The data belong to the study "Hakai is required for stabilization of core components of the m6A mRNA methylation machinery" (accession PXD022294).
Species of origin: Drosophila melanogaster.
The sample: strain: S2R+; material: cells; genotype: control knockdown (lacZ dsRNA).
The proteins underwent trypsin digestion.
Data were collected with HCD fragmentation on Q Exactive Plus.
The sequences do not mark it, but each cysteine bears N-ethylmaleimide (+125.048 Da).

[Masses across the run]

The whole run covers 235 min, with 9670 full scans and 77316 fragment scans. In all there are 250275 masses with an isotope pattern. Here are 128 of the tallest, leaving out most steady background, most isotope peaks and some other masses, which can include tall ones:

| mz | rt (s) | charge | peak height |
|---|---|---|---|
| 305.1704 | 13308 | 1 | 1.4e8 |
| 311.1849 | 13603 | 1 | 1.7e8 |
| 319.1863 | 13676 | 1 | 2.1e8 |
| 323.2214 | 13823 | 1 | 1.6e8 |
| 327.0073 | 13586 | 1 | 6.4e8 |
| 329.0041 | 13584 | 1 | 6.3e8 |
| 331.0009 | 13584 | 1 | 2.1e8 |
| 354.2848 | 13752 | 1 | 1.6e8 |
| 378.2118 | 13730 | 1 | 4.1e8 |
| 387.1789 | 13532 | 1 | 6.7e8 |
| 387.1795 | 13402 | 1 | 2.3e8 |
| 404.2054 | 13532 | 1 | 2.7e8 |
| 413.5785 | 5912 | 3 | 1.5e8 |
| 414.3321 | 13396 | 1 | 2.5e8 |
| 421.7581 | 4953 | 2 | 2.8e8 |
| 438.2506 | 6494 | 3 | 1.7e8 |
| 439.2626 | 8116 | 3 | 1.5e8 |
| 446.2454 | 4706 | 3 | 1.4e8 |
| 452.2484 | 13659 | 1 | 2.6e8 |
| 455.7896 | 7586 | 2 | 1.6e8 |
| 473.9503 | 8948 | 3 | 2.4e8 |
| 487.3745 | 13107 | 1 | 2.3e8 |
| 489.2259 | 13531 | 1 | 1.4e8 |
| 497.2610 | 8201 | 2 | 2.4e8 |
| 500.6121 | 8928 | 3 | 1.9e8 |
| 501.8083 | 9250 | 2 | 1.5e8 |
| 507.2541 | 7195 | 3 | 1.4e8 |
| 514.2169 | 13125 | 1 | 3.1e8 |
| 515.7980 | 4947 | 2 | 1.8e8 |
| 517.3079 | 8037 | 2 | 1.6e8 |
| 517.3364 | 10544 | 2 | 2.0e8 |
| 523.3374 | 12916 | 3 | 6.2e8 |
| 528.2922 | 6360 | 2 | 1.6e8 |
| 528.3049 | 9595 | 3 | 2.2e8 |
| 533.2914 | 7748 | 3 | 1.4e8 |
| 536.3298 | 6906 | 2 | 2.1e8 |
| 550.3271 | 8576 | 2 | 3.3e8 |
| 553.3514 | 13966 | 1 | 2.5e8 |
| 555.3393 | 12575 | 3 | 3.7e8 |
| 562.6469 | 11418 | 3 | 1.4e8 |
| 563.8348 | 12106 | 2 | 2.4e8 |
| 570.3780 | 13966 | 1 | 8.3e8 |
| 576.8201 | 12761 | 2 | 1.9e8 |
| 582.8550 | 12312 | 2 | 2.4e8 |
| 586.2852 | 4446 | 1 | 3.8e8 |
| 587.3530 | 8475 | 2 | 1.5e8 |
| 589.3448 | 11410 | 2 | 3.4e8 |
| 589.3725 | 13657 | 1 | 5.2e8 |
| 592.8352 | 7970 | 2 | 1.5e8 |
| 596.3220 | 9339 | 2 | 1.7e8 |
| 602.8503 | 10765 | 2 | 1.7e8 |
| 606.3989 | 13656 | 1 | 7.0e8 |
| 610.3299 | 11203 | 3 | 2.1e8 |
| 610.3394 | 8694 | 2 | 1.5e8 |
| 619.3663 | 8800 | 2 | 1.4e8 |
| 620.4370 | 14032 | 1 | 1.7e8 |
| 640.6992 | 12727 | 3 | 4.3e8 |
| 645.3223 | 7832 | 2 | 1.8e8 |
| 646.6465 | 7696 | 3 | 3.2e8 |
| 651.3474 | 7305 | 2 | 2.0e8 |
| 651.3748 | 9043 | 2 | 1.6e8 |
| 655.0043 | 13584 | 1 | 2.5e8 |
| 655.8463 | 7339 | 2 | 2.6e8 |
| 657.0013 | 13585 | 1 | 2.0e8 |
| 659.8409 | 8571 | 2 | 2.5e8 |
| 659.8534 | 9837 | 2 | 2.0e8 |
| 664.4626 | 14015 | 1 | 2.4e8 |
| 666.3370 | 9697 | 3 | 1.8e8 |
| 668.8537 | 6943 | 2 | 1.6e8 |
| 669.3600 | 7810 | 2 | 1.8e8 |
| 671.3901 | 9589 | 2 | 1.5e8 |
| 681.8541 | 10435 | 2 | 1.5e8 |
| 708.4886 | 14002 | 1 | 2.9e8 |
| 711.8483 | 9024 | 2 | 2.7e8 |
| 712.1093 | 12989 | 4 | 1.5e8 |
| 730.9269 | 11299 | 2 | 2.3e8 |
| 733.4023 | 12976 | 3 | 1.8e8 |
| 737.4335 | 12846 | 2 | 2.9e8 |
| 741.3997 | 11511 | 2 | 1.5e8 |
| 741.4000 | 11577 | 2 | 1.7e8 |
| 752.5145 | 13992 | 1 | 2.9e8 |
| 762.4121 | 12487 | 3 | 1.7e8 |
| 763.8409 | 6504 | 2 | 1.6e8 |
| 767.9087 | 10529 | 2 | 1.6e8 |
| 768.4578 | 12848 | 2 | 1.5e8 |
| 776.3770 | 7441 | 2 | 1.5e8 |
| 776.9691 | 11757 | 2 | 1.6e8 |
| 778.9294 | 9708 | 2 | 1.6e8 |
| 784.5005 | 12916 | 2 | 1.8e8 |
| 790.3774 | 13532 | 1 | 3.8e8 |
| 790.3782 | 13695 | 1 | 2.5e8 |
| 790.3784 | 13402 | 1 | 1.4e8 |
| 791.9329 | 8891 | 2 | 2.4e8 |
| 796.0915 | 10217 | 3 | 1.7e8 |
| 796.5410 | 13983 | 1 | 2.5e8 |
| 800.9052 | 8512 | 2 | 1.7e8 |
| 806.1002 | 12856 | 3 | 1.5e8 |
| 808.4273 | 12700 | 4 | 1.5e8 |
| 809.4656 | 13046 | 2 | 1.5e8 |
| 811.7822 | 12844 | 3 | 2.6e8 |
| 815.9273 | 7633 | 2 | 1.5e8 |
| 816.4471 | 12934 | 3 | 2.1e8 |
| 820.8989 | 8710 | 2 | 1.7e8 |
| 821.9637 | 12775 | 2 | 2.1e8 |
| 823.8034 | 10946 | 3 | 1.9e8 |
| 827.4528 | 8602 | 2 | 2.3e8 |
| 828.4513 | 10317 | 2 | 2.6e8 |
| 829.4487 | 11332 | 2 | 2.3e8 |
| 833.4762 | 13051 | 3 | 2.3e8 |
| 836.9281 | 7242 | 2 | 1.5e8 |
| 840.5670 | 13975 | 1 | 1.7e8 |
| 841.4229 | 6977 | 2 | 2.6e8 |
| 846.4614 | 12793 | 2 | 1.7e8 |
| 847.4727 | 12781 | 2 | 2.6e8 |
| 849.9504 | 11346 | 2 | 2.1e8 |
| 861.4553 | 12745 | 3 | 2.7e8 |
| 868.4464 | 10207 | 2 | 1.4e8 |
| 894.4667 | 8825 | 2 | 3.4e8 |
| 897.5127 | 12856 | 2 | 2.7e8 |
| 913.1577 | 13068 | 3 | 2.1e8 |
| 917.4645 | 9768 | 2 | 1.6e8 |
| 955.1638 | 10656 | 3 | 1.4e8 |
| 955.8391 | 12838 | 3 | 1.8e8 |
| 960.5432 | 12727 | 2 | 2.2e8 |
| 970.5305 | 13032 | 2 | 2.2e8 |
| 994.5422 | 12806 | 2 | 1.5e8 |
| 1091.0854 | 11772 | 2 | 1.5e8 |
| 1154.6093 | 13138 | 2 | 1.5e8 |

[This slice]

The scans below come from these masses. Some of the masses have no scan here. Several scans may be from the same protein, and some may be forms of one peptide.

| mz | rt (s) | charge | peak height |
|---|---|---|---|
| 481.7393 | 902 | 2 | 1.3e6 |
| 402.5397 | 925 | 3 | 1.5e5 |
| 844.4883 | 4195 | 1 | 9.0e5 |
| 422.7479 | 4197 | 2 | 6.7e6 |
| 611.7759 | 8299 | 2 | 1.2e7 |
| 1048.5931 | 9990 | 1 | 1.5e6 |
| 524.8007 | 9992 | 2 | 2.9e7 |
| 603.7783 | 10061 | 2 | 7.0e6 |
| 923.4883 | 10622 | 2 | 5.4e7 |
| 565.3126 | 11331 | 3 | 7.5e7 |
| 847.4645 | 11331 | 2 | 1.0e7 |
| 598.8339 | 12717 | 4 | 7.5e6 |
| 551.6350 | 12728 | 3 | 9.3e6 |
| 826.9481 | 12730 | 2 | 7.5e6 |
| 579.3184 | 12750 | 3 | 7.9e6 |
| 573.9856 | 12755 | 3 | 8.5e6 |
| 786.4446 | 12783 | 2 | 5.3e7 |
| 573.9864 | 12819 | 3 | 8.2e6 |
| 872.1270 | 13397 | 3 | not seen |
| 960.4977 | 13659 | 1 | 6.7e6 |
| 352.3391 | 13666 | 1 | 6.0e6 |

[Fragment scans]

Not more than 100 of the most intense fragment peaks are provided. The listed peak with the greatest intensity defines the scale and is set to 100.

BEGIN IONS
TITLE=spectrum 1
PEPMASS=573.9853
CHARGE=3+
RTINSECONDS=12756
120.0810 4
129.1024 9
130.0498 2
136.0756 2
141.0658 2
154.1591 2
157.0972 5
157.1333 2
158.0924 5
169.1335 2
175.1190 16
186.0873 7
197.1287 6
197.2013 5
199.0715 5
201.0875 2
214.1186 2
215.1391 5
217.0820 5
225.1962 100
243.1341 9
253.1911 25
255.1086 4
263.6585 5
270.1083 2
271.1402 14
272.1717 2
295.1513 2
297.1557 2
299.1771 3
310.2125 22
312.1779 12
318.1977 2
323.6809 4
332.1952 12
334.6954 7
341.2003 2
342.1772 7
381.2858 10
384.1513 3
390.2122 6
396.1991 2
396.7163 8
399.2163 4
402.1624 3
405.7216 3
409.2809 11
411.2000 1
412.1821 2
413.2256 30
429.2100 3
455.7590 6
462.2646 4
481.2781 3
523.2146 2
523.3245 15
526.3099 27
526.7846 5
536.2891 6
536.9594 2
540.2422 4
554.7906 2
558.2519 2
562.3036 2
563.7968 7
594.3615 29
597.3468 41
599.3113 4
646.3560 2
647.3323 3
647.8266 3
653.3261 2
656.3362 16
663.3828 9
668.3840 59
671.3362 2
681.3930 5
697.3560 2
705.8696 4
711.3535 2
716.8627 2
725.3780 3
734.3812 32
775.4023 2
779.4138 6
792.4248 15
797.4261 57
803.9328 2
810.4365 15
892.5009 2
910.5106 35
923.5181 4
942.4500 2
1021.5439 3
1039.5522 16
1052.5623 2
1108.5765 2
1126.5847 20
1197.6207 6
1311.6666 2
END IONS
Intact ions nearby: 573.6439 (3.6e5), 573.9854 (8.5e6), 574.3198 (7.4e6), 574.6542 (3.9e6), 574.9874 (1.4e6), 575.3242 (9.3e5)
Ranked matches:
#1 (+26.02)-LLGVNASELEAALTHR 80%
#2 other 20%
Identified fragments:
175.1190 y_1
312.1779 y_2
413.2256 y_3
526.3099 y_4
263.6585 y_4^2+
597.3468 y_5
299.1771 y_5^2+
668.3840 y_6
334.6954 y_6^2+
797.4261 y_7
399.2163 y_7^2+
910.5106 y_8
455.7590 y_8^2+
1039.5522 y_9
1126.5847 y_10
563.7968 y_10^2+
1197.6207 y_11
599.3113 y_11^2+
1311.6666 y_12
656.3362 y_12^2+
705.8696 y_13^2+
734.3812 y_14^2+
253.1911 b_2
310.2125 b_3
409.2809 b_4
523.3245 b_5
594.3615 b_6
681.3930 b_7
810.4365 b_8
923.5181 b_9
1052.5623 b_10
158.0924 y_1-17
295.1513 y_2-17
396.1991 y_3-17
779.4138 y_7-18
390.2122 y_7-18^2+
892.5009 y_8-18
1021.5439 y_9-18
1108.5765 y_10-18
554.7906 y_10-18^2+
647.3323 y_12-18^2+
647.8266 y_12-17^2+
697.3560 y_13-17^2+
725.3780 y_14-18^2+
663.3828 b_7-18
792.4248 b_8-18
225.1962 a_2
381.2858 a_4
129.1024 GV-28 internal
157.0972 GV internal
186.0873 NA internal
197.1287 LT-18 internal
199.0715 SE-18 internal
201.0875 EA internal
214.1186 VN internal
215.1391 LT internal
217.0820 SE internal
243.1341 EL internal
271.1402 GVN internal
342.1772 GVNA internal
402.1624 NASE internal

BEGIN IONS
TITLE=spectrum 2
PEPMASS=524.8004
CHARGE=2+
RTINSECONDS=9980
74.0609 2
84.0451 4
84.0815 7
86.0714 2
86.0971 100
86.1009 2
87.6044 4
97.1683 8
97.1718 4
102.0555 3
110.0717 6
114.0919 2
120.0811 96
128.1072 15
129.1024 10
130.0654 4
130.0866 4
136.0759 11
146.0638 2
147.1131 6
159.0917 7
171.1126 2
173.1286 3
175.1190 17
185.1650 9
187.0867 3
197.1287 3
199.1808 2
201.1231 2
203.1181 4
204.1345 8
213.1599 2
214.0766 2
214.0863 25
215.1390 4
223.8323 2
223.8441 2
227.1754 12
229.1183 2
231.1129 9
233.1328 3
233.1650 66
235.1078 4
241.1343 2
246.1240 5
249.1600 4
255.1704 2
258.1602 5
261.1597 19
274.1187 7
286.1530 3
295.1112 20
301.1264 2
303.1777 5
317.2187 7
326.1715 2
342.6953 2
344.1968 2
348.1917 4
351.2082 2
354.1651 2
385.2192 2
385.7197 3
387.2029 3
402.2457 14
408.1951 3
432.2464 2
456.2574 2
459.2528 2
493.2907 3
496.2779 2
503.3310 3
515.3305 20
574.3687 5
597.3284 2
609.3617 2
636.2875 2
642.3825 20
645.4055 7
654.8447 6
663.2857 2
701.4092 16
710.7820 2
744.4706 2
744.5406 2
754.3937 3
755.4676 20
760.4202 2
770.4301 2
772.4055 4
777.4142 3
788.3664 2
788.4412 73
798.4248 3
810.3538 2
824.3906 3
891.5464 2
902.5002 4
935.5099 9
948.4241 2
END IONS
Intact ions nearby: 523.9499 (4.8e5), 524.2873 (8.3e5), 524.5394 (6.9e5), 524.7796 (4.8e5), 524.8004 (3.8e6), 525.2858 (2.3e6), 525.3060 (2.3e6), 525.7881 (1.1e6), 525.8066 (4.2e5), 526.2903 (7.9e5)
Ranked matches:
#1 LFSWLVQR 99%
Identified fragments:
175.1190 y_1
303.1777 y_2
402.2457 y_3
515.3305 y_4
701.4092 y_5
351.2082 y_5^2+
788.4412 y_6
935.5099 y_7
261.1597 b_2
348.1917 b_3
286.1530 y_2-17
385.2192 y_3-17
342.6953 y_5-17^2+
770.4301 y_6-18
385.7197 y_6-18^2+
459.2528 y_7-18^2+
233.1650 a_2
185.1650 LV-28 internal
213.1599 LV internal
235.1078 FS internal
246.1240 SW-28 internal
274.1187 SW internal
387.2029 SWL internal
84.0451 imm Q-17
86.0971 imm L/I
120.0811 imm F
159.0917 imm W
Apparently also in the isolation window: FM(+15.99)LPLDGLK/2 at m/z 525.29, with y_1 147.1131, b_2 295.1112, y_3 317.2187, b_3 408.1951, y_4 432.2464, y_6 642.3825, y_7 755.4676, y_8 902.5002

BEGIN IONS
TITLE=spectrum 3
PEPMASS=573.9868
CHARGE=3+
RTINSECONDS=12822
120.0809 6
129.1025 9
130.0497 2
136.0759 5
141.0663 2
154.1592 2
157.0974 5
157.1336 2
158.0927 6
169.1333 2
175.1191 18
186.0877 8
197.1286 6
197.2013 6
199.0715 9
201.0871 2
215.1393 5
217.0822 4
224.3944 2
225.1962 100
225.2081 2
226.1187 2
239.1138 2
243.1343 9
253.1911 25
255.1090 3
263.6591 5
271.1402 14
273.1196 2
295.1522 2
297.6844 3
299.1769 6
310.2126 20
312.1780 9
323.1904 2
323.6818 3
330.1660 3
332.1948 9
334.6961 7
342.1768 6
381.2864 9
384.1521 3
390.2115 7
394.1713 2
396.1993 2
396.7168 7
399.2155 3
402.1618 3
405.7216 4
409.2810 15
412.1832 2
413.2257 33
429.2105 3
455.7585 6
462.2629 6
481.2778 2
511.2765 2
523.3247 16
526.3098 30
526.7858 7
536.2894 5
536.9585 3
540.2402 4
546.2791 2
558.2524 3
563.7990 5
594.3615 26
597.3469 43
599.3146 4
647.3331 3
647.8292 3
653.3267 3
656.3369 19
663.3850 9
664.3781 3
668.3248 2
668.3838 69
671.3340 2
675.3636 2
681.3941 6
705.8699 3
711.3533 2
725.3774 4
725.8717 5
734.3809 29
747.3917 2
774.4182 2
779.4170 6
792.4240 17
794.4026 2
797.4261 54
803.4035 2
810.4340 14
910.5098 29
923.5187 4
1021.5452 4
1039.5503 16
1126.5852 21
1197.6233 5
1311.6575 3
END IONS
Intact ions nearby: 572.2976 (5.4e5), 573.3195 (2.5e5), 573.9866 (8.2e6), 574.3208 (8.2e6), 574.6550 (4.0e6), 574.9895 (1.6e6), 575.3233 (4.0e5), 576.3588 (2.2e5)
Ranked matches:
#1 (+26.02)-LLGVNASELEAALTHR 85%
#2 other 15%
Identified fragments:
175.1191 y_1
312.1780 y_2
413.2257 y_3
526.3098 y_4
263.6591 y_4^2+
597.3469 y_5
299.1769 y_5^2+
668.3838 y_6
334.6961 y_6^2+
797.4261 y_7
399.2155 y_7^2+
910.5098 y_8
455.7585 y_8^2+
1039.5503 y_9
1126.5852 y_10
563.7990 y_10^2+
1197.6233 y_11
599.3146 y_11^2+
1311.6575 y_12
656.3369 y_12^2+
705.8699 y_13^2+
734.3809 y_14^2+
253.1911 b_2
310.2126 b_3
409.2810 b_4
523.3247 b_5
594.3615 b_6
681.3941 b_7
810.4340 b_8
923.5187 b_9
158.0927 y_1-17
295.1522 y_2-17
396.1993 y_3-17
779.4170 y_7-18
390.2115 y_7-18^2+
1021.5452 y_9-18
511.2765 y_9-18^2+
647.3331 y_12-18^2+
647.8292 y_12-17^2+
725.3774 y_14-18^2+
725.8717 y_14-17^2+
663.3850 b_7-18
792.4240 b_8-18
225.1962 a_2
381.2864 a_4
129.1025 GV-28 internal
157.0974 GV internal
186.0877 NA internal
197.1286 LT-18 internal
199.0715 SE-18 internal
201.0871 EA internal
215.1393 LT internal
217.0822 SE internal
239.1138 TH internal
243.1343 EL internal
255.1090 NAS-18 internal
271.1402 GVN internal
273.1196 NAS internal
330.1660 SEL internal
342.1768 GVNA internal
402.1618 NASE internal

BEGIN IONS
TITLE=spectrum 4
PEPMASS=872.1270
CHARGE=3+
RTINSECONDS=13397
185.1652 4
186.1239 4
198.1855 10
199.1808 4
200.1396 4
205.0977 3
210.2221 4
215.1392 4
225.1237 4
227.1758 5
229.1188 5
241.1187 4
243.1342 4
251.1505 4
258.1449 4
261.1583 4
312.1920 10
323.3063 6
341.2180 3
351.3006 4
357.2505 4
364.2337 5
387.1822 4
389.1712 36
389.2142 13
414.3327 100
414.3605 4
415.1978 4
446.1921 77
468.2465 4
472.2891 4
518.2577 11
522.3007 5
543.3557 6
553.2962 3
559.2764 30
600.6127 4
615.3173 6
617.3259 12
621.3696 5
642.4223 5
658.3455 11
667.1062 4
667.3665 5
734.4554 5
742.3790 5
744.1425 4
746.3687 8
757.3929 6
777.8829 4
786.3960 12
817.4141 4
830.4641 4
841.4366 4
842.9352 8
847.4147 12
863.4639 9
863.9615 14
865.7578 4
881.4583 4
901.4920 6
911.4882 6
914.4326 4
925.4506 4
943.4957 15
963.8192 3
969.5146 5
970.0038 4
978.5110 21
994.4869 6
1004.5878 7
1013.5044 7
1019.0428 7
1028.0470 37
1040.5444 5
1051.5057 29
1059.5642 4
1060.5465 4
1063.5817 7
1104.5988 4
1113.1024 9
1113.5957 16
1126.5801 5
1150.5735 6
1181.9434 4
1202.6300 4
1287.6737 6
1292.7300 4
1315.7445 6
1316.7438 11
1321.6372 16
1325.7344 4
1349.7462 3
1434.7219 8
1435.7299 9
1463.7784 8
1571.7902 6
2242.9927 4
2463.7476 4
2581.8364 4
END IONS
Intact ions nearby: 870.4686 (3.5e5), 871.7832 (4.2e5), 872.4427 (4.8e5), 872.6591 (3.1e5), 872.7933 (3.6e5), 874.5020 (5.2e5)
Ranked matches:
#1 EIFGIVASILHLGNVGFTEVEGNAK 90%
Identified fragments:
389.2142 y_4
518.2577 y_5
617.3259 y_6
746.3687 y_7
847.4147 y_8
994.4869 y_9
1051.5057 y_10
1150.5735 y_11
1321.6372 y_13
1434.7219 y_14
1571.7902 y_15
786.3960 y_15^2+
842.9352 y_16^2+
978.5110 y_19^2+
1028.0470 y_20^2+
1113.1024 y_22^2+
243.1342 b_2
1113.5957 b_21^2+
200.1396 y_2-18
777.8829 y_15-17^2+
969.5146 y_19-18^2+
970.0038 y_19-17^2+
1019.0428 y_20-18^2+
225.1237 b_2-18
1104.5988 b_21-18^2+
215.1392 a_2
258.1449 VAS internal
341.2180 GIVA internal
364.2337 ILH internal
1435.7299 y_14 M+1

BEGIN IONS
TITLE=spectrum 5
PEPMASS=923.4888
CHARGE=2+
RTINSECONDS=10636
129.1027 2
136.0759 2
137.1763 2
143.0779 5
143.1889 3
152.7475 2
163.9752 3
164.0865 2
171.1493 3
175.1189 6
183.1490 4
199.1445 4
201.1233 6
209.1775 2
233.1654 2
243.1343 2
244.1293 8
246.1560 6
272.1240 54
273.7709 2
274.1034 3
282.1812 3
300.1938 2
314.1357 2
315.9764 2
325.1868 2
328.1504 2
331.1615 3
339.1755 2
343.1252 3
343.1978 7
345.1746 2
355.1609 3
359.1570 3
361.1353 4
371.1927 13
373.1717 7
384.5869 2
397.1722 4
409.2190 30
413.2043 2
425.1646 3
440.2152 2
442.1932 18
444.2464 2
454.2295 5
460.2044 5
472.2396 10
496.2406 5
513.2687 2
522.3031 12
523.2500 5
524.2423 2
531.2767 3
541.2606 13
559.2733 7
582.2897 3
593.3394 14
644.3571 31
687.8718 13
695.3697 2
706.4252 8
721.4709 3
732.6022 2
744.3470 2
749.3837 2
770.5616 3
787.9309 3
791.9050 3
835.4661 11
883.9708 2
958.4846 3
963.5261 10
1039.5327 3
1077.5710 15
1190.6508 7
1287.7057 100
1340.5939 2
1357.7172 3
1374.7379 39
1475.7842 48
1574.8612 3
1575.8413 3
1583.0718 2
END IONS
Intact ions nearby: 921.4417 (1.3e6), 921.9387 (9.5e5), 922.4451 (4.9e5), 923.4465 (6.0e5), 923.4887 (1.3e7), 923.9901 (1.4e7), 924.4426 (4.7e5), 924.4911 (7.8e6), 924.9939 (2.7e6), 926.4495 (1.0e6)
Ranked matches:
#1 GDVVTSPLNQELAIYAR 99%
Identified fragments:
175.1189 y_1
246.1560 y_2
409.2190 y_3
522.3031 y_4
593.3394 y_5
706.4252 y_6
835.4661 y_7
963.5261 y_8
1077.5710 y_9
1190.6508 y_10
1287.7057 y_11
644.3571 y_11^2+
1374.7379 y_12
687.8718 y_12^2+
1475.7842 y_13
1574.8612 y_14
787.9309 y_14^2+
272.1240 b_3
371.1927 b_4
472.2396 b_5
559.2733 b_6
1357.7172 y_12-17
454.2295 b_5-18
541.2606 b_6-18
244.1293 a_3
343.1978 a_4
444.2464 a_5
531.2767 a_6
171.1493 VV-28 internal
199.1445 VV internal
201.1233 VT internal
243.1343 EL internal
282.1812 VVT-18 internal
300.1938 VVT internal
325.1868 PLN internal
582.2897 PLNQE internal
695.3697 PLNQEL internal
136.0759 imm Y

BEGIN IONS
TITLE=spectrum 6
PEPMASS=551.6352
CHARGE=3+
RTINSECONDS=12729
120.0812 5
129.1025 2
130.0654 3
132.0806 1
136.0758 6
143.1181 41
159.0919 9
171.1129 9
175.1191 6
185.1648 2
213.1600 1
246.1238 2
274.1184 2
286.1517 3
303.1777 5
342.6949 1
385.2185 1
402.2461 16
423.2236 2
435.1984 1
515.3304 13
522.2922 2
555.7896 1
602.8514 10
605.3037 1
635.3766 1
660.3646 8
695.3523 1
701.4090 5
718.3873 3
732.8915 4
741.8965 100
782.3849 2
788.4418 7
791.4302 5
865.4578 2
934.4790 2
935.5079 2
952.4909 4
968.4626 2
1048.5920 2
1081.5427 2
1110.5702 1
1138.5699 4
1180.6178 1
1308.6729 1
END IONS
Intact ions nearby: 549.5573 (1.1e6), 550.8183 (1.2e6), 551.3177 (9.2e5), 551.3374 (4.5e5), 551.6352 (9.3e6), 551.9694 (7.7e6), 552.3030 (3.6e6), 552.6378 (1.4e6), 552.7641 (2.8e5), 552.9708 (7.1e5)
Relative to scan 2, this peptide measures about 604.30 Da heavier. Recurring here: scan 2's y_1, y_2, y_3, y_4, y_5, y_6 and y_7. Moved by the same mass: scan 2's b_2 to 865.4578 (b_7 here), b_3 to 952.4909 (b_8 here).
Ranked matches:
#1 AVYDRLFSWLVQR 99%
Identified fragments:
175.1191 y_1
303.1777 y_2
402.2461 y_3
515.3304 y_4
701.4090 y_5
788.4418 y_6
935.5079 y_7
1048.5920 y_8
602.8514 y_9^2+
660.3646 y_10^2+
741.8965 y_11^2+
791.4302 y_12^2+
171.1129 b_2
605.3037 b_5
718.3873 b_6
865.4578 b_7
952.4909 b_8
1138.5699 b_9
286.1517 y_2-17
385.2185 y_3-17
342.6949 y_5-17^2+
732.8915 y_11-18^2+
934.4790 b_8-18
143.1181 a_2
1110.5702 a_9
185.1648 LV-28 internal
213.1600 LV internal
246.1238 SW-28 internal
274.1184 SW internal
435.1984 YDR internal
120.0812 imm F
136.0758 imm Y
159.0919 imm W

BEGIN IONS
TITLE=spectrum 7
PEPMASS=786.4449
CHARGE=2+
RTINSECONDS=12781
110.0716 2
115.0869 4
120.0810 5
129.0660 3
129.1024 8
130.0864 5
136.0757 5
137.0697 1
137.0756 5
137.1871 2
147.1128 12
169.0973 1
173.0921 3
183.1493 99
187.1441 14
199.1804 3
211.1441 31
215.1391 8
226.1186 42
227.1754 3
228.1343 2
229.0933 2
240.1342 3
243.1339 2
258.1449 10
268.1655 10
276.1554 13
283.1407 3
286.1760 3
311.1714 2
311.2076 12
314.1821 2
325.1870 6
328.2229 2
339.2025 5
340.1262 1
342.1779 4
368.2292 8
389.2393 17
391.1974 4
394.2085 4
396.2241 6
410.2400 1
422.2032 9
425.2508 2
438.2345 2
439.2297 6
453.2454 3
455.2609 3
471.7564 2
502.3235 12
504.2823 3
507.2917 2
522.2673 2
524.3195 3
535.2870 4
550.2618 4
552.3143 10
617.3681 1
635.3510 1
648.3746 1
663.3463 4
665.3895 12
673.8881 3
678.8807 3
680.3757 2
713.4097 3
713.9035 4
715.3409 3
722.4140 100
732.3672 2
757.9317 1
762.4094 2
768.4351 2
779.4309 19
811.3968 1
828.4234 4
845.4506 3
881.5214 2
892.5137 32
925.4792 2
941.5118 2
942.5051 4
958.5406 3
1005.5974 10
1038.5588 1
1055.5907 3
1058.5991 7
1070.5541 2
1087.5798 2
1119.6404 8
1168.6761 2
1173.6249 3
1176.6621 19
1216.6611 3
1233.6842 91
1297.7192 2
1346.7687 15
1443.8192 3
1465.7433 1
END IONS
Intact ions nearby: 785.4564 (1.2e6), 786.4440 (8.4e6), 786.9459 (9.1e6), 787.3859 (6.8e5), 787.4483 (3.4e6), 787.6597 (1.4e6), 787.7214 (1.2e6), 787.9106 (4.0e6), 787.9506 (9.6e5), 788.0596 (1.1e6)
Ranked matches:
#1 GAPIGGNILNYLLEK 99%
Identified fragments:
147.1128 y_1
276.1554 y_2
389.2393 y_3
502.3235 y_4
665.3895 y_5
779.4309 y_6
892.5137 y_7
1005.5974 y_8
1119.6404 y_9
1176.6621 y_10
1233.6842 y_11
1346.7687 y_12
673.8881 y_12^2+
1443.8192 y_13
722.4140 y_13^2+
757.9317 y_14^2+
129.0660 b_2
226.1186 b_3
339.2025 b_4
396.2241 b_5
453.2454 b_6
680.3757 b_8
1070.5541 b_11
129.1024 y_1-18
130.0864 y_1-17
258.1449 y_2-18
762.4094 y_6-17
1216.6611 y_11-17
713.4097 y_13-18^2+
713.9035 y_13-17^2+
550.2618 b_7-17
663.3463 b_8-17
311.2076 a_4
368.2292 a_5
425.2508 a_6
169.0973 AP internal
183.1493 PI-28 internal
199.1804 IL-28 internal
211.1441 PI internal
215.1391 LE-28 internal
227.1754 IL internal
228.1343 NI internal
229.0933 GGN internal
243.1339 LE internal
268.1655 PIG internal
325.1870 PIGG internal
342.1779 IGGN internal
391.1974 LNY internal
439.2297 PIGGN internal
455.2609 NILN internal
504.2823 ILNY internal
552.3143 PIGGNI internal
136.0757 imm Y

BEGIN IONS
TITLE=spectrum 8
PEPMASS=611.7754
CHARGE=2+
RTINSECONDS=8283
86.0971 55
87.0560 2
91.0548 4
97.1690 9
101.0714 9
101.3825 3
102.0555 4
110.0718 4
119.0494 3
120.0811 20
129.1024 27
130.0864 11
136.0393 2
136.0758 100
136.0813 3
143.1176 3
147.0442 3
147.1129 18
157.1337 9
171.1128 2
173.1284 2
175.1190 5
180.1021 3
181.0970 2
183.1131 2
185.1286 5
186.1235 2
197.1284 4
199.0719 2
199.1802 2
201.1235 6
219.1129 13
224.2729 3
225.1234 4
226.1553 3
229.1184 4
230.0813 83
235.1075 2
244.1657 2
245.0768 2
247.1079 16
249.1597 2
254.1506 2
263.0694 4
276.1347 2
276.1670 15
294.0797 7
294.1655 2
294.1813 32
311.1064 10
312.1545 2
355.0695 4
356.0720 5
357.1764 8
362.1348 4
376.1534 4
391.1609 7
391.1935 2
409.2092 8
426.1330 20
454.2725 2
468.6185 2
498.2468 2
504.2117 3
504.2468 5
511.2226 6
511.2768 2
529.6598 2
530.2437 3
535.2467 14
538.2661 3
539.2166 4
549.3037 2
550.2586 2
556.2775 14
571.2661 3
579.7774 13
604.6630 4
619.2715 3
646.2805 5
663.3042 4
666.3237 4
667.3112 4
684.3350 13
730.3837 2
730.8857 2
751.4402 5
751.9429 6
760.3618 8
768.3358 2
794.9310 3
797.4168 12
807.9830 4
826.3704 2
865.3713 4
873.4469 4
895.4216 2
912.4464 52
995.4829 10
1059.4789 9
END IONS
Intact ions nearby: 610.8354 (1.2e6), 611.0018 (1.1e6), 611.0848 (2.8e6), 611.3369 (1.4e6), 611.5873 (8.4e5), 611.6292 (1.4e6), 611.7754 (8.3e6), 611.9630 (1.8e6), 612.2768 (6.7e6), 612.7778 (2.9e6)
Ranked matches:
#1 YM(+15.99)DIQFDFK 99%
Identified fragments:
147.1129 y_1
294.1813 y_2
409.2092 y_3
556.2775 y_4
684.3350 y_5
797.4168 y_6
912.4464 y_7
1059.4789 y_8
530.2437 y_8^2+
311.1064 b_2
426.1330 b_3
539.2166 b_4
129.1024 y_1-18
130.0864 y_1-17
391.1935 y_3-18
538.2661 y_4-18
666.3237 y_5-18
667.3112 y_5-17
895.4216 y_7-17
995.4829 y_8-64
498.2468 y_8-64^2+
247.1079 b_2-64
362.1348 b_3-64
865.3713 b_7-64
511.2226 a_4
579.7774 precursor-64^2+
201.1235 DI-28 internal
229.1184 DI internal
263.0694 M(+15.99)D internal
276.1347 QF internal
357.1764 DIQ internal
376.1534 M(+15.99)DI internal
391.1609 QFD internal
504.2117 M(+15.99)DIQ internal
504.2468 DIQF internal
86.0971 imm L/I
101.0714 imm Q
120.0811 imm F
136.0758 imm Y

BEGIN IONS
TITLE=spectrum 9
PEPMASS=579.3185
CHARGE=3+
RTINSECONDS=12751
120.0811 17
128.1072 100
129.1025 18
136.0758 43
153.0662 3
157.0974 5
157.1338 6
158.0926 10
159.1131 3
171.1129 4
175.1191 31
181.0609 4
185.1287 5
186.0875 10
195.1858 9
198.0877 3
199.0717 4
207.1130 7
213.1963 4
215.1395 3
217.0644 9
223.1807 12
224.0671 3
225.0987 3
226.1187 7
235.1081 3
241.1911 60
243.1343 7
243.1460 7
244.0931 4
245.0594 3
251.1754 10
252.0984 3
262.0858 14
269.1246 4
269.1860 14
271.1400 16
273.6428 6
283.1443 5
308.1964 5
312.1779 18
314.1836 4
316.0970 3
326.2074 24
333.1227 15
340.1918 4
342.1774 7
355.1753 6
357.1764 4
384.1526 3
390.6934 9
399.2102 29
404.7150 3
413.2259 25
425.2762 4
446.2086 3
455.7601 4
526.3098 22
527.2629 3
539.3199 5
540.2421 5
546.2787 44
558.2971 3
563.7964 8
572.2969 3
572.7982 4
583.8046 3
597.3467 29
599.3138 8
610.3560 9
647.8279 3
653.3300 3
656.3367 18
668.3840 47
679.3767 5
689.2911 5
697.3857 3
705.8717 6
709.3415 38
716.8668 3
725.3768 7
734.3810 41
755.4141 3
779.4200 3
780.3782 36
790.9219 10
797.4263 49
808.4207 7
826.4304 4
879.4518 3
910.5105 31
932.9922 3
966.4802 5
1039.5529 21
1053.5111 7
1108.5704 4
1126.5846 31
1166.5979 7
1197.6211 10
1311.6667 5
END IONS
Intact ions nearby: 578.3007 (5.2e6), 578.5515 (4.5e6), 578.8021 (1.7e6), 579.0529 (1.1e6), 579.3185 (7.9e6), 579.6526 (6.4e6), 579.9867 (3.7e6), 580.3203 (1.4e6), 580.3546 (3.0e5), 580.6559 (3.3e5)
Compared with scan 3, this peptide measures about 16.00 Da heavier. The peaks in common include that scan's y_10, y_10^2+, y_11, y_11^2+, y_12, y_12^2+, y_13^2+ and y_14^2+. Shifted by that mass: that scan's b_2 to 269.1860, b_3 to 326.2074, b_4 to 425.2762, b_5 to 539.3199, b_6 to 610.3560.
Ranked matches:
#1 (+42.01)-LLGVNASELEAALTHR 70%
#2 other 30%
Identified fragments:
175.1191 y_1
312.1779 y_2
413.2259 y_3
526.3098 y_4
597.3467 y_5
668.3840 y_6
797.4263 y_7
910.5105 y_8
455.7601 y_8^2+
1039.5529 y_9
1126.5846 y_10
563.7964 y_10^2+
1197.6211 y_11
599.3138 y_11^2+
1311.6667 y_12
656.3367 y_12^2+
705.8717 y_13^2+
734.3810 y_14^2+
790.9219 y_15^2+
269.1860 b_2
326.2074 b_3
425.2762 b_4
539.3199 b_5
610.3560 b_6
697.3857 b_7
826.4304 b_8
158.0926 y_1-17
779.4200 y_7-18
1108.5704 y_10-18
647.8279 y_12-17^2+
725.3768 y_14-18^2+
251.1754 b_2-18
308.1964 b_3-18
679.3767 b_7-18
808.4207 b_8-18
128.1072 a_1
241.1911 a_2
129.1025 GV-28 internal
157.0974 GV internal
157.1338 AL-28 internal
171.1129 LG internal
185.1287 AL internal
186.0875 NA internal
215.1395 LT internal
243.1343 EL internal
271.1400 GVN internal
342.1774 GVNA internal

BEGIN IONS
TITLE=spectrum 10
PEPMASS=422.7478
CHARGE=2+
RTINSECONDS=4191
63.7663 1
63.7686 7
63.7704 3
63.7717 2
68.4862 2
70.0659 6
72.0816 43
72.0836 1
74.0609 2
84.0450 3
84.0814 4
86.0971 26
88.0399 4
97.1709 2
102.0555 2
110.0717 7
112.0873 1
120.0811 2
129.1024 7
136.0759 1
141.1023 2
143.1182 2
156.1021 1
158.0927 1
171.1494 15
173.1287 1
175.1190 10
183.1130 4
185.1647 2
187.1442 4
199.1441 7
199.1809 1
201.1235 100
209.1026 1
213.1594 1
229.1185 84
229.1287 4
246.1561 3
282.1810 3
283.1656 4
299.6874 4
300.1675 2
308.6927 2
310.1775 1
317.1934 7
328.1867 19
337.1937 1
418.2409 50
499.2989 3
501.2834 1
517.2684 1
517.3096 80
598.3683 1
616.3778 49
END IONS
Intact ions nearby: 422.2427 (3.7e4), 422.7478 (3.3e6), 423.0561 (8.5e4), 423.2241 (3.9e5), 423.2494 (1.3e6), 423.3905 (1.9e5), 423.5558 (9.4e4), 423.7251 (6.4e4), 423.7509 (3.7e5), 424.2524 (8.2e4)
Ranked matches:
#1 DLVVTAAR 99%
Identified fragments:
175.1190 y_1
246.1561 y_2
317.1934 y_3
418.2409 y_4
517.3096 y_5
616.3778 y_6
308.6927 y_6^2+
229.1185 b_2
328.1867 b_3
158.0927 y_1-17
229.1287 y_2-17
300.1675 y_3-17
499.2989 y_5-18
598.3683 y_6-18
299.6874 y_6-18^2+
310.1775 b_3-18
88.0399 a_1
201.1235 a_2
171.1494 VV-28 internal
185.1647 LV-28 internal
199.1441 VV internal
213.1594 LV internal
72.0816 imm V
74.0609 imm T
86.0971 imm L/I
112.0873 imm R-17

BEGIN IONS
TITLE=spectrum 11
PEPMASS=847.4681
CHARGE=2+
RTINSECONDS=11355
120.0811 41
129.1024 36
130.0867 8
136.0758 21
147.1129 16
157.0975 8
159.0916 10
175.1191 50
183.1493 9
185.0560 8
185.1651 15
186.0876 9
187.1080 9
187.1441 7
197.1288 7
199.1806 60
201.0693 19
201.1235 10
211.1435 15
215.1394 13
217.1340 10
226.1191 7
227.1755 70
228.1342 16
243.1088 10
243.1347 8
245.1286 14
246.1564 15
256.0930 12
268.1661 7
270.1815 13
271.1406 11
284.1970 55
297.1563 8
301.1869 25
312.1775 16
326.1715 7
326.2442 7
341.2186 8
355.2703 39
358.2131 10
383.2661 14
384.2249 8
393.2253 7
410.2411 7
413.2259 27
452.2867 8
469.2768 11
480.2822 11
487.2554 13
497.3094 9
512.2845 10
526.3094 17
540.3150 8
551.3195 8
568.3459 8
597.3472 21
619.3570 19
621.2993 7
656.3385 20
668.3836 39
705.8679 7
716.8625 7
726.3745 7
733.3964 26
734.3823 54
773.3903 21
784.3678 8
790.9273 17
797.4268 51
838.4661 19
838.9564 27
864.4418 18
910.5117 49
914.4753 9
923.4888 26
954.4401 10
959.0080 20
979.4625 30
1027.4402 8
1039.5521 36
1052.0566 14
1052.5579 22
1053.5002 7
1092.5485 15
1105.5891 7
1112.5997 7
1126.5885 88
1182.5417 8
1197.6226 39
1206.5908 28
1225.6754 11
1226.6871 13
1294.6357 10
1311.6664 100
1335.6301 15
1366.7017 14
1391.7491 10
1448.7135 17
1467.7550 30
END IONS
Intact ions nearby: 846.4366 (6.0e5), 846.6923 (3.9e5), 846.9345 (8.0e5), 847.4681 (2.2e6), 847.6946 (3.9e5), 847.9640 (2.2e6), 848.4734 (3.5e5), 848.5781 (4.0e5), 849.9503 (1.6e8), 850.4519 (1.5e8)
Relative to scan 3, this peptide measures about 26.02 Da lighter. The peaks in common include scan 3's y_8, y_9, y_10, y_11, y_12, y_12^2+, y_13^2+ and y_14^2+. Shifted by that mass: scan 3's b_2 to 227.1755, b_3 to 284.1970, b_4 to 383.2661, b_5 to 497.3094, b_6 to 568.3459.
Ranked matches:
#1 LLGVNASELEAALTHR 99%
Identified fragments:
175.1191 y_1
312.1775 y_2
413.2259 y_3
526.3094 y_4
597.3472 y_5
668.3836 y_6
797.4268 y_7
910.5117 y_8
1039.5521 y_9
1126.5885 y_10
1197.6226 y_11
1311.6664 y_12
656.3385 y_12^2+
705.8679 y_13^2+
1467.7550 y_14
734.3823 y_14^2+
790.9273 y_15^2+
227.1755 b_2
284.1970 b_3
383.2661 b_4
497.3094 b_5
568.3459 b_6
1294.6357 y_12-17
480.2822 b_5-17
551.3195 b_6-17
199.1806 a_2
355.2703 a_4
838.4661 precursor-18^2+
838.9564 precursor-17^2+
129.1024 GV-28 internal
157.0975 GV internal
186.0876 NA internal
187.1441 LT-28 internal
197.1288 LT-18 internal
215.1394 LT internal
243.1347 EL internal
270.1815 LGV internal
271.1406 GVN internal
384.2249 LGVN internal

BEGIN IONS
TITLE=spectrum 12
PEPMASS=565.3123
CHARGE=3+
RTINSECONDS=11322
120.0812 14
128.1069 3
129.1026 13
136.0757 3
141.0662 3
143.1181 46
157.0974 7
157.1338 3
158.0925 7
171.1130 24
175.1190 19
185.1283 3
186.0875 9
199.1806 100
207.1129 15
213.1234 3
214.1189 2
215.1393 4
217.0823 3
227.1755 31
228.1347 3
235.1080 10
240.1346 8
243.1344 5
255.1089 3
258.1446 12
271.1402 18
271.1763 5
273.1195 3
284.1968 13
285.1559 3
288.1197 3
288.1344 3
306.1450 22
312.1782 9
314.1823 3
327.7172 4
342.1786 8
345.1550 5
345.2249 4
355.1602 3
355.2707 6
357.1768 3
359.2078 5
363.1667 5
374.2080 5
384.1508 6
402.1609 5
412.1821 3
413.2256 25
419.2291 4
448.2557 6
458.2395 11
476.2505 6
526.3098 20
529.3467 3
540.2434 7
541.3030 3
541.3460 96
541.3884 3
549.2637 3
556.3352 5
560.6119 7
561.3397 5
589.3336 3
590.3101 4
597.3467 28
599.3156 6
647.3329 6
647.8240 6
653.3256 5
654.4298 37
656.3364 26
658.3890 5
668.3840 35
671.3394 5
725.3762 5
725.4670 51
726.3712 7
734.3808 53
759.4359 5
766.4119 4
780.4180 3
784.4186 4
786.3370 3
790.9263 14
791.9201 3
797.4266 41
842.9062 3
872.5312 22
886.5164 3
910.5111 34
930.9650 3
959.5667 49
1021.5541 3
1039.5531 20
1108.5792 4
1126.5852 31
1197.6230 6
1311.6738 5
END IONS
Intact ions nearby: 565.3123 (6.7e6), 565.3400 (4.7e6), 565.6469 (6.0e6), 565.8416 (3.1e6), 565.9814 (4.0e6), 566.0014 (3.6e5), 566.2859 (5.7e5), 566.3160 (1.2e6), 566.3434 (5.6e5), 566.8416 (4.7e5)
Same neutral mass as scan 11, at another charge. Recurring here: scan 11's y_8, y_9, y_10, y_11, y_12, y_12^2+, y_14^2+ and y_15^2+.
Ranked matches:
#1 LLGVNASELEAALTHR 99%
Identified fragments:
175.1190 y_1
312.1782 y_2
413.2256 y_3
526.3098 y_4
597.3467 y_5
668.3840 y_6
797.4266 y_7
910.5111 y_8
1039.5531 y_9
1126.5852 y_10
1197.6230 y_11
599.3156 y_11^2+
1311.6738 y_12
656.3364 y_12^2+
734.3808 y_14^2+
790.9263 y_15^2+
227.1755 b_2
284.1968 b_3
784.4186 b_8
158.0925 y_1-17
1108.5792 y_10-18
590.3101 y_11-18^2+
647.3329 y_12-18^2+
647.8240 y_12-17^2+
725.3762 y_14-18^2+
766.4119 b_8-18
199.1806 a_2
129.1026 GV-28 internal
157.0974 GV internal
157.1338 AL-28 internal
185.1283 AL internal
186.0875 NA internal
214.1189 VN internal
215.1393 LT internal
217.0823 SE internal
243.1344 EL internal
255.1089 NAS-18 internal
271.1402 GVN internal
273.1195 NAS internal
285.1559 VNA internal
288.1197 ASE internal
342.1786 GVNA internal
402.1609 NASE internal
Apparently also in the isolation window: GISFALPVGLR/2 at m/z 565.34, with b_2 171.1130, b_3 258.1446, y_3 345.2249, b_5 476.2505, y_5 541.3460, b_6 589.3336, y_6 654.4298, y_7 725.4670, y_8 872.5312, y_9 959.5667

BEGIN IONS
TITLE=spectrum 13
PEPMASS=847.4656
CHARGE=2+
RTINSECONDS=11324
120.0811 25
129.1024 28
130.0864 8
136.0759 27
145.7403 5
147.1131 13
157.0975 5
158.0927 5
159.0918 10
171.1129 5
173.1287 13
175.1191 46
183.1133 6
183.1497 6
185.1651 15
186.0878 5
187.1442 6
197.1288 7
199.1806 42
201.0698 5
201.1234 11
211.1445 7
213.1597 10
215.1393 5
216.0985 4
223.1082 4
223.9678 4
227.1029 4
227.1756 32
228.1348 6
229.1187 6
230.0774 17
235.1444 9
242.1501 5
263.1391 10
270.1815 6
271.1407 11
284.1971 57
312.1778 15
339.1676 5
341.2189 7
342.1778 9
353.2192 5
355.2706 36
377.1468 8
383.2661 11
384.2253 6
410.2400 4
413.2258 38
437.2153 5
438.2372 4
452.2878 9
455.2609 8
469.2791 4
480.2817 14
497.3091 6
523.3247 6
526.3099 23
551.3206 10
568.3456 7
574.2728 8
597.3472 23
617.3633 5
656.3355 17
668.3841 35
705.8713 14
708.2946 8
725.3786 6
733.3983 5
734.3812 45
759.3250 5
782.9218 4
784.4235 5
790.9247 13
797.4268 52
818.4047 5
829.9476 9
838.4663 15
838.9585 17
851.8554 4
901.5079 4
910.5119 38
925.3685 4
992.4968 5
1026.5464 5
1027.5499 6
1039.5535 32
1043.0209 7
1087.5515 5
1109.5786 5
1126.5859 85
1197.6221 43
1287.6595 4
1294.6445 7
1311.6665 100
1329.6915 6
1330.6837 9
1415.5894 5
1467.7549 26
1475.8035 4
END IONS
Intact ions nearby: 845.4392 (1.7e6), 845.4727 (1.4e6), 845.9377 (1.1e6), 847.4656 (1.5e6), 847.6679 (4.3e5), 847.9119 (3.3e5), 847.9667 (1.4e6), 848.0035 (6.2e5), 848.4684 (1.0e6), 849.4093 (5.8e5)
Same neutral mass as scan 12, at another charge and at about the same time. Shared peaks include that scan's y_8, y_9, y_10, y_11, y_12, y_12^2+, y_14^2+ and y_15^2+.
Ranked matches:
#1 LLGVNASELEAALTHR 99%
Identified fragments:
175.1191 y_1
312.1778 y_2
413.2258 y_3
526.3099 y_4
597.3472 y_5
668.3841 y_6
797.4268 y_7
910.5119 y_8
1039.5535 y_9
1126.5859 y_10
1197.6221 y_11
1311.6665 y_12
656.3355 y_12^2+
705.8713 y_13^2+
1467.7549 y_14
734.3812 y_14^2+
790.9247 y_15^2+
227.1756 b_2
284.1971 b_3
383.2661 b_4
497.3091 b_5
568.3456 b_6
784.4235 b_8
1026.5464 b_10
158.0927 y_1-17
1294.6445 y_12-17
725.3786 y_14-18^2+
480.2817 b_5-17
551.3206 b_6-17
199.1806 a_2
355.2706 a_4
838.4663 precursor-18^2+
838.9585 precursor-17^2+
129.1024 GV-28 internal
157.0975 GV internal
171.1129 LG internal
186.0878 NA internal
187.1442 LT-28 internal
197.1288 LT-18 internal
215.1393 LT internal
270.1815 LGV internal
271.1407 GVN internal
342.1778 GVNA internal
384.2253 LGVN internal
1027.5499 b_10 M+1

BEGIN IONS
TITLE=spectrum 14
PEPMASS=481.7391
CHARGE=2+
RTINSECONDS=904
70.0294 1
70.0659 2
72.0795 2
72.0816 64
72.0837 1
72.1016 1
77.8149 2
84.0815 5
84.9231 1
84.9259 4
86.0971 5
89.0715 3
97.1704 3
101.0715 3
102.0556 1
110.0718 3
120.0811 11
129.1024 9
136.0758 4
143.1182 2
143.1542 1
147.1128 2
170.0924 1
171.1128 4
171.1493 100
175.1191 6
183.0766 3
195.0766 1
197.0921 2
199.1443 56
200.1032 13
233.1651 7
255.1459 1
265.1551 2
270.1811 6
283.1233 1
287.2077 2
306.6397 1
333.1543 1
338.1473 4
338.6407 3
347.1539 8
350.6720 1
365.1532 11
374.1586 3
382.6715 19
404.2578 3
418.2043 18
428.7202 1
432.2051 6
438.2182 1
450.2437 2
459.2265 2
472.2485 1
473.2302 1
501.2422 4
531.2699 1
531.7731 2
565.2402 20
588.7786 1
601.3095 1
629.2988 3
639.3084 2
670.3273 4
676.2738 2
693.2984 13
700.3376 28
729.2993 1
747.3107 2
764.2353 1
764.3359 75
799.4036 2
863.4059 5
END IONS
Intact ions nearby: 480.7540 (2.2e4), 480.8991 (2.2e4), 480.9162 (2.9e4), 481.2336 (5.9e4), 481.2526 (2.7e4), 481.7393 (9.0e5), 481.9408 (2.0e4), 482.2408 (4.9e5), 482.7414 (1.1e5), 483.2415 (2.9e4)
Ranked matches:
#1 VVAQM(+15.99)GGER 99%
Identified fragments:
175.1191 y_1
418.2043 y_4
565.2402 y_5
283.1233 y_5^2+
693.2984 y_6
347.1539 y_6^2+
764.3359 y_7
382.6715 y_7^2+
863.4059 y_8
432.2051 y_8^2+
199.1443 b_2
270.1811 b_3
501.2422 y_5-64
629.2988 y_6-64
676.2738 y_6-17
338.1473 y_6-18^2+
338.6407 y_6-17^2+
700.3376 y_7-64
747.3107 y_7-17
350.6720 y_7-64^2+
374.1586 y_7-17^2+
799.4036 y_8-64
171.1493 a_2
473.2302 precursor-17^2+
143.1182 VA-28 internal
171.1128 VA internal
200.1032 AQ internal
72.0816 imm V
101.0715 imm Q
102.0556 imm E

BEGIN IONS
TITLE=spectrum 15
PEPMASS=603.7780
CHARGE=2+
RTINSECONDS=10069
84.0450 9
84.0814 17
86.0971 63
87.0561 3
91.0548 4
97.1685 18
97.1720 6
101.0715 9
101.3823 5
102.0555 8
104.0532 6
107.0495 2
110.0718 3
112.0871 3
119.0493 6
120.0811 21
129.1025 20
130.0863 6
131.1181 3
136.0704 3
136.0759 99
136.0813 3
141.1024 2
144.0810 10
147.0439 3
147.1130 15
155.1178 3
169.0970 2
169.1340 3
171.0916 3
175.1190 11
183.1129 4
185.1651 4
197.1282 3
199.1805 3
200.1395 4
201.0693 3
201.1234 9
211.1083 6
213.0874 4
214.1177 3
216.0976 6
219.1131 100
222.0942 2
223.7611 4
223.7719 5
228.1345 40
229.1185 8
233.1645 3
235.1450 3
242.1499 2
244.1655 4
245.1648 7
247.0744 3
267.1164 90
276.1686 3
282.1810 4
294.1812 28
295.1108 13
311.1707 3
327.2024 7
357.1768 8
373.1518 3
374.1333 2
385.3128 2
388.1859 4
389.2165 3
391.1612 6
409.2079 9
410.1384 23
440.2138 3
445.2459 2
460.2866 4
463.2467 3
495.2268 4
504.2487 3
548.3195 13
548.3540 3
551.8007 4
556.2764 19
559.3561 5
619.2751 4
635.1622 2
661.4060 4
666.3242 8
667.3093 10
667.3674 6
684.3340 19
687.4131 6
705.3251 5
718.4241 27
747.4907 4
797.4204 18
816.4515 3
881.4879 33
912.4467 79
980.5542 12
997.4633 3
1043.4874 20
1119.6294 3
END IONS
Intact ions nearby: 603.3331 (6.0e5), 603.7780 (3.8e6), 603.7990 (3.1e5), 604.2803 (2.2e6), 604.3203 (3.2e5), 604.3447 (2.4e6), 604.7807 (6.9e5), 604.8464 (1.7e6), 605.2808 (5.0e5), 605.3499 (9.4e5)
Against scan 8, the neutral mass is about 15.99 Da lighter. The peaks in common include scan 8's y_1, y_2, y_3, y_4, y_5, y_6 and y_7. Moved by the same mass: scan 8's b_2 to 295.1108, b_3 to 410.1384, y_8 to 1043.4874.
Ranked matches:
#1 YMDIQFDFK 99%
Identified fragments:
147.1130 y_1
294.1812 y_2
409.2079 y_3
556.2764 y_4
684.3340 y_5
797.4204 y_6
912.4467 y_7
1043.4874 y_8
295.1108 b_2
410.1384 b_3
129.1025 y_1-18
130.0863 y_1-17
276.1686 y_2-18
666.3242 y_5-18
667.3093 y_5-17
267.1164 a_2
201.1234 DI-28 internal
229.1185 DI internal
242.1499 IQ internal
247.0744 MD internal
357.1768 DIQ internal
389.2165 IQF internal
391.1612 QFD internal
504.2487 DIQF internal
84.0450 imm Q-17
84.0814 imm K-17
86.0971 imm L/I
101.0715 imm Q
104.0532 imm M
120.0811 imm F
136.0759 imm Y
Apparently also in the isolation window: LNVYGLPYIR/2 at m/z 604.35, with y_1 175.1190, b_2 228.1345, b_3 327.2024, y_4 548.3195, y_5 661.4060, y_6 718.4241, y_7 881.4879, y_8 980.5542

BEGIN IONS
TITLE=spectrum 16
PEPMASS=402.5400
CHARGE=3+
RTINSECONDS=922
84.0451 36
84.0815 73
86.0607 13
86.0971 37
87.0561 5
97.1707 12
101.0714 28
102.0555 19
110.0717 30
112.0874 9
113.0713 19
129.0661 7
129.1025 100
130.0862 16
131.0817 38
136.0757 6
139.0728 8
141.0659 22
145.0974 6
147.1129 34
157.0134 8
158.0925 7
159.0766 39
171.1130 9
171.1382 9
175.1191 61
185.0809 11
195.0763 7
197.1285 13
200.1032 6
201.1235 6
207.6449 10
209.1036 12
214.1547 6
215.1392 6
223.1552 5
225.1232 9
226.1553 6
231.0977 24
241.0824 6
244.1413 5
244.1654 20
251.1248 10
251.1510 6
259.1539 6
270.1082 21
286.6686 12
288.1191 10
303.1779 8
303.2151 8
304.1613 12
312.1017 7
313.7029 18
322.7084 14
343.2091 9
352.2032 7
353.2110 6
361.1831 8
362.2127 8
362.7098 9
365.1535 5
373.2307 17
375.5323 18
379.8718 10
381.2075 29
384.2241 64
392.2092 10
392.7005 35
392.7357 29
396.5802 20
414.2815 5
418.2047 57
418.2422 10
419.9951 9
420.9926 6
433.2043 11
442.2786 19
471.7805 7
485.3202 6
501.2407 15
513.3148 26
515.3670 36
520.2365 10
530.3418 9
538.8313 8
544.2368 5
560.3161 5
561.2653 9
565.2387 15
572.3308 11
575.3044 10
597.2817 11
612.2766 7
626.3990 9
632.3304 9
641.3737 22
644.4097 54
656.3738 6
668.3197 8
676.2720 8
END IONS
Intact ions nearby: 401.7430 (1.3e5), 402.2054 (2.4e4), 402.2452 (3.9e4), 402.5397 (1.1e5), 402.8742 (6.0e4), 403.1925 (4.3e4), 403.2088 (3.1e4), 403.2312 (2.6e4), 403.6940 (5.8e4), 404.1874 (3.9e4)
Against scan 14, this peptide measures about 243.13 Da heavier. The peaks in common include scan 14's y_1, y_4 and y_5. Shifted by that mass: scan 14's b_2 to 442.2786 (b_4 here), b_3 to 513.3148 (b_5 here).
Ranked matches:
#1 SRVVAQM(+15.99)GGER 99%
Identified fragments:
175.1191 y_1
304.1613 y_2
361.1831 y_3
418.2047 y_4
565.2387 y_5
244.1413 b_2
343.2091 b_3
442.2786 b_4
513.3148 b_5
641.3737 b_6
158.0925 y_1-17
501.2407 y_5-64
676.2720 y_6-17
414.2815 a_4
485.3202 a_5
381.2075 precursor-64^3+
84.0451 imm E-18
101.0714 imm Q
102.0555 imm E
112.0874 imm R-17

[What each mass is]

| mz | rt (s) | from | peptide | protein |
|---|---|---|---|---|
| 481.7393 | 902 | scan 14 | VVAQM(+15.99)GGER | Myo61F |
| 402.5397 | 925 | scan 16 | SRVVAQM(+15.99)GGER | Myo61F |
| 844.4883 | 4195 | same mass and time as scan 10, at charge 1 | DLVVTAAR | Myo61F |
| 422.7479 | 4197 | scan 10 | DLVVTAAR | Myo61F |
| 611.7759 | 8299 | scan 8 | YM(+15.99)DIQFDFK | Myo61F |
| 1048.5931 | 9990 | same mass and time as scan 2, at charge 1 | LFSWLVQR | Myo61F |
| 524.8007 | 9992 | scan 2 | LFSWLVQR | Myo61F |
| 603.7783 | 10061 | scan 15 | YMDIQFDFK | Myo61F |
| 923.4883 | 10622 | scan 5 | GDVVTSPLNQELAIYAR | Myo61F |
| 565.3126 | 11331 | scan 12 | LLGVNASELEAALTHR | Myo61F |
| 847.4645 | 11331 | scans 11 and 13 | LLGVNASELEAALTHR | Myo61F |
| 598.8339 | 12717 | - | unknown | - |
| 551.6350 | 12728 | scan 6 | AVYDRLFSWLVQR | Myo61F |
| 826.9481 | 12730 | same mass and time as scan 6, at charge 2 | AVYDRLFSWLVQR | Myo61F |
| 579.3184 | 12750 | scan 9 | (+42.01)-LLGVNASELEAALTHR (uncertain) | Myo61F, if the peptide is right |
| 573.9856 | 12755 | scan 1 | (+26.02)-LLGVNASELEAALTHR (uncertain) | Myo61F, if the peptide is right |
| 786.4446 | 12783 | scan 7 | GAPIGGNILNYLLEK | Myo61F |
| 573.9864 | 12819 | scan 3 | (+26.02)-LLGVNASELEAALTHR | Myo61F |
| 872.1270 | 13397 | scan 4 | EIFGIVASILHLGNVGFTEVEGNAK | Myo61F |
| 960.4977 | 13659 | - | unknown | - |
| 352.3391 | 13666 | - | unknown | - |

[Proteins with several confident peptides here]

- Scans 2, 3, 4, 5, 6, 7, 8, 10, 11, 12, 13, 14, 15 and 16: 10 peptides of Unconventional myosin IC (Myo61F, Q23979). These scans cover residues 175-209, 277-301, 306-329, 335-351 and 357-369 of its 1035 residues. Scans 1 and 9 may belong here too.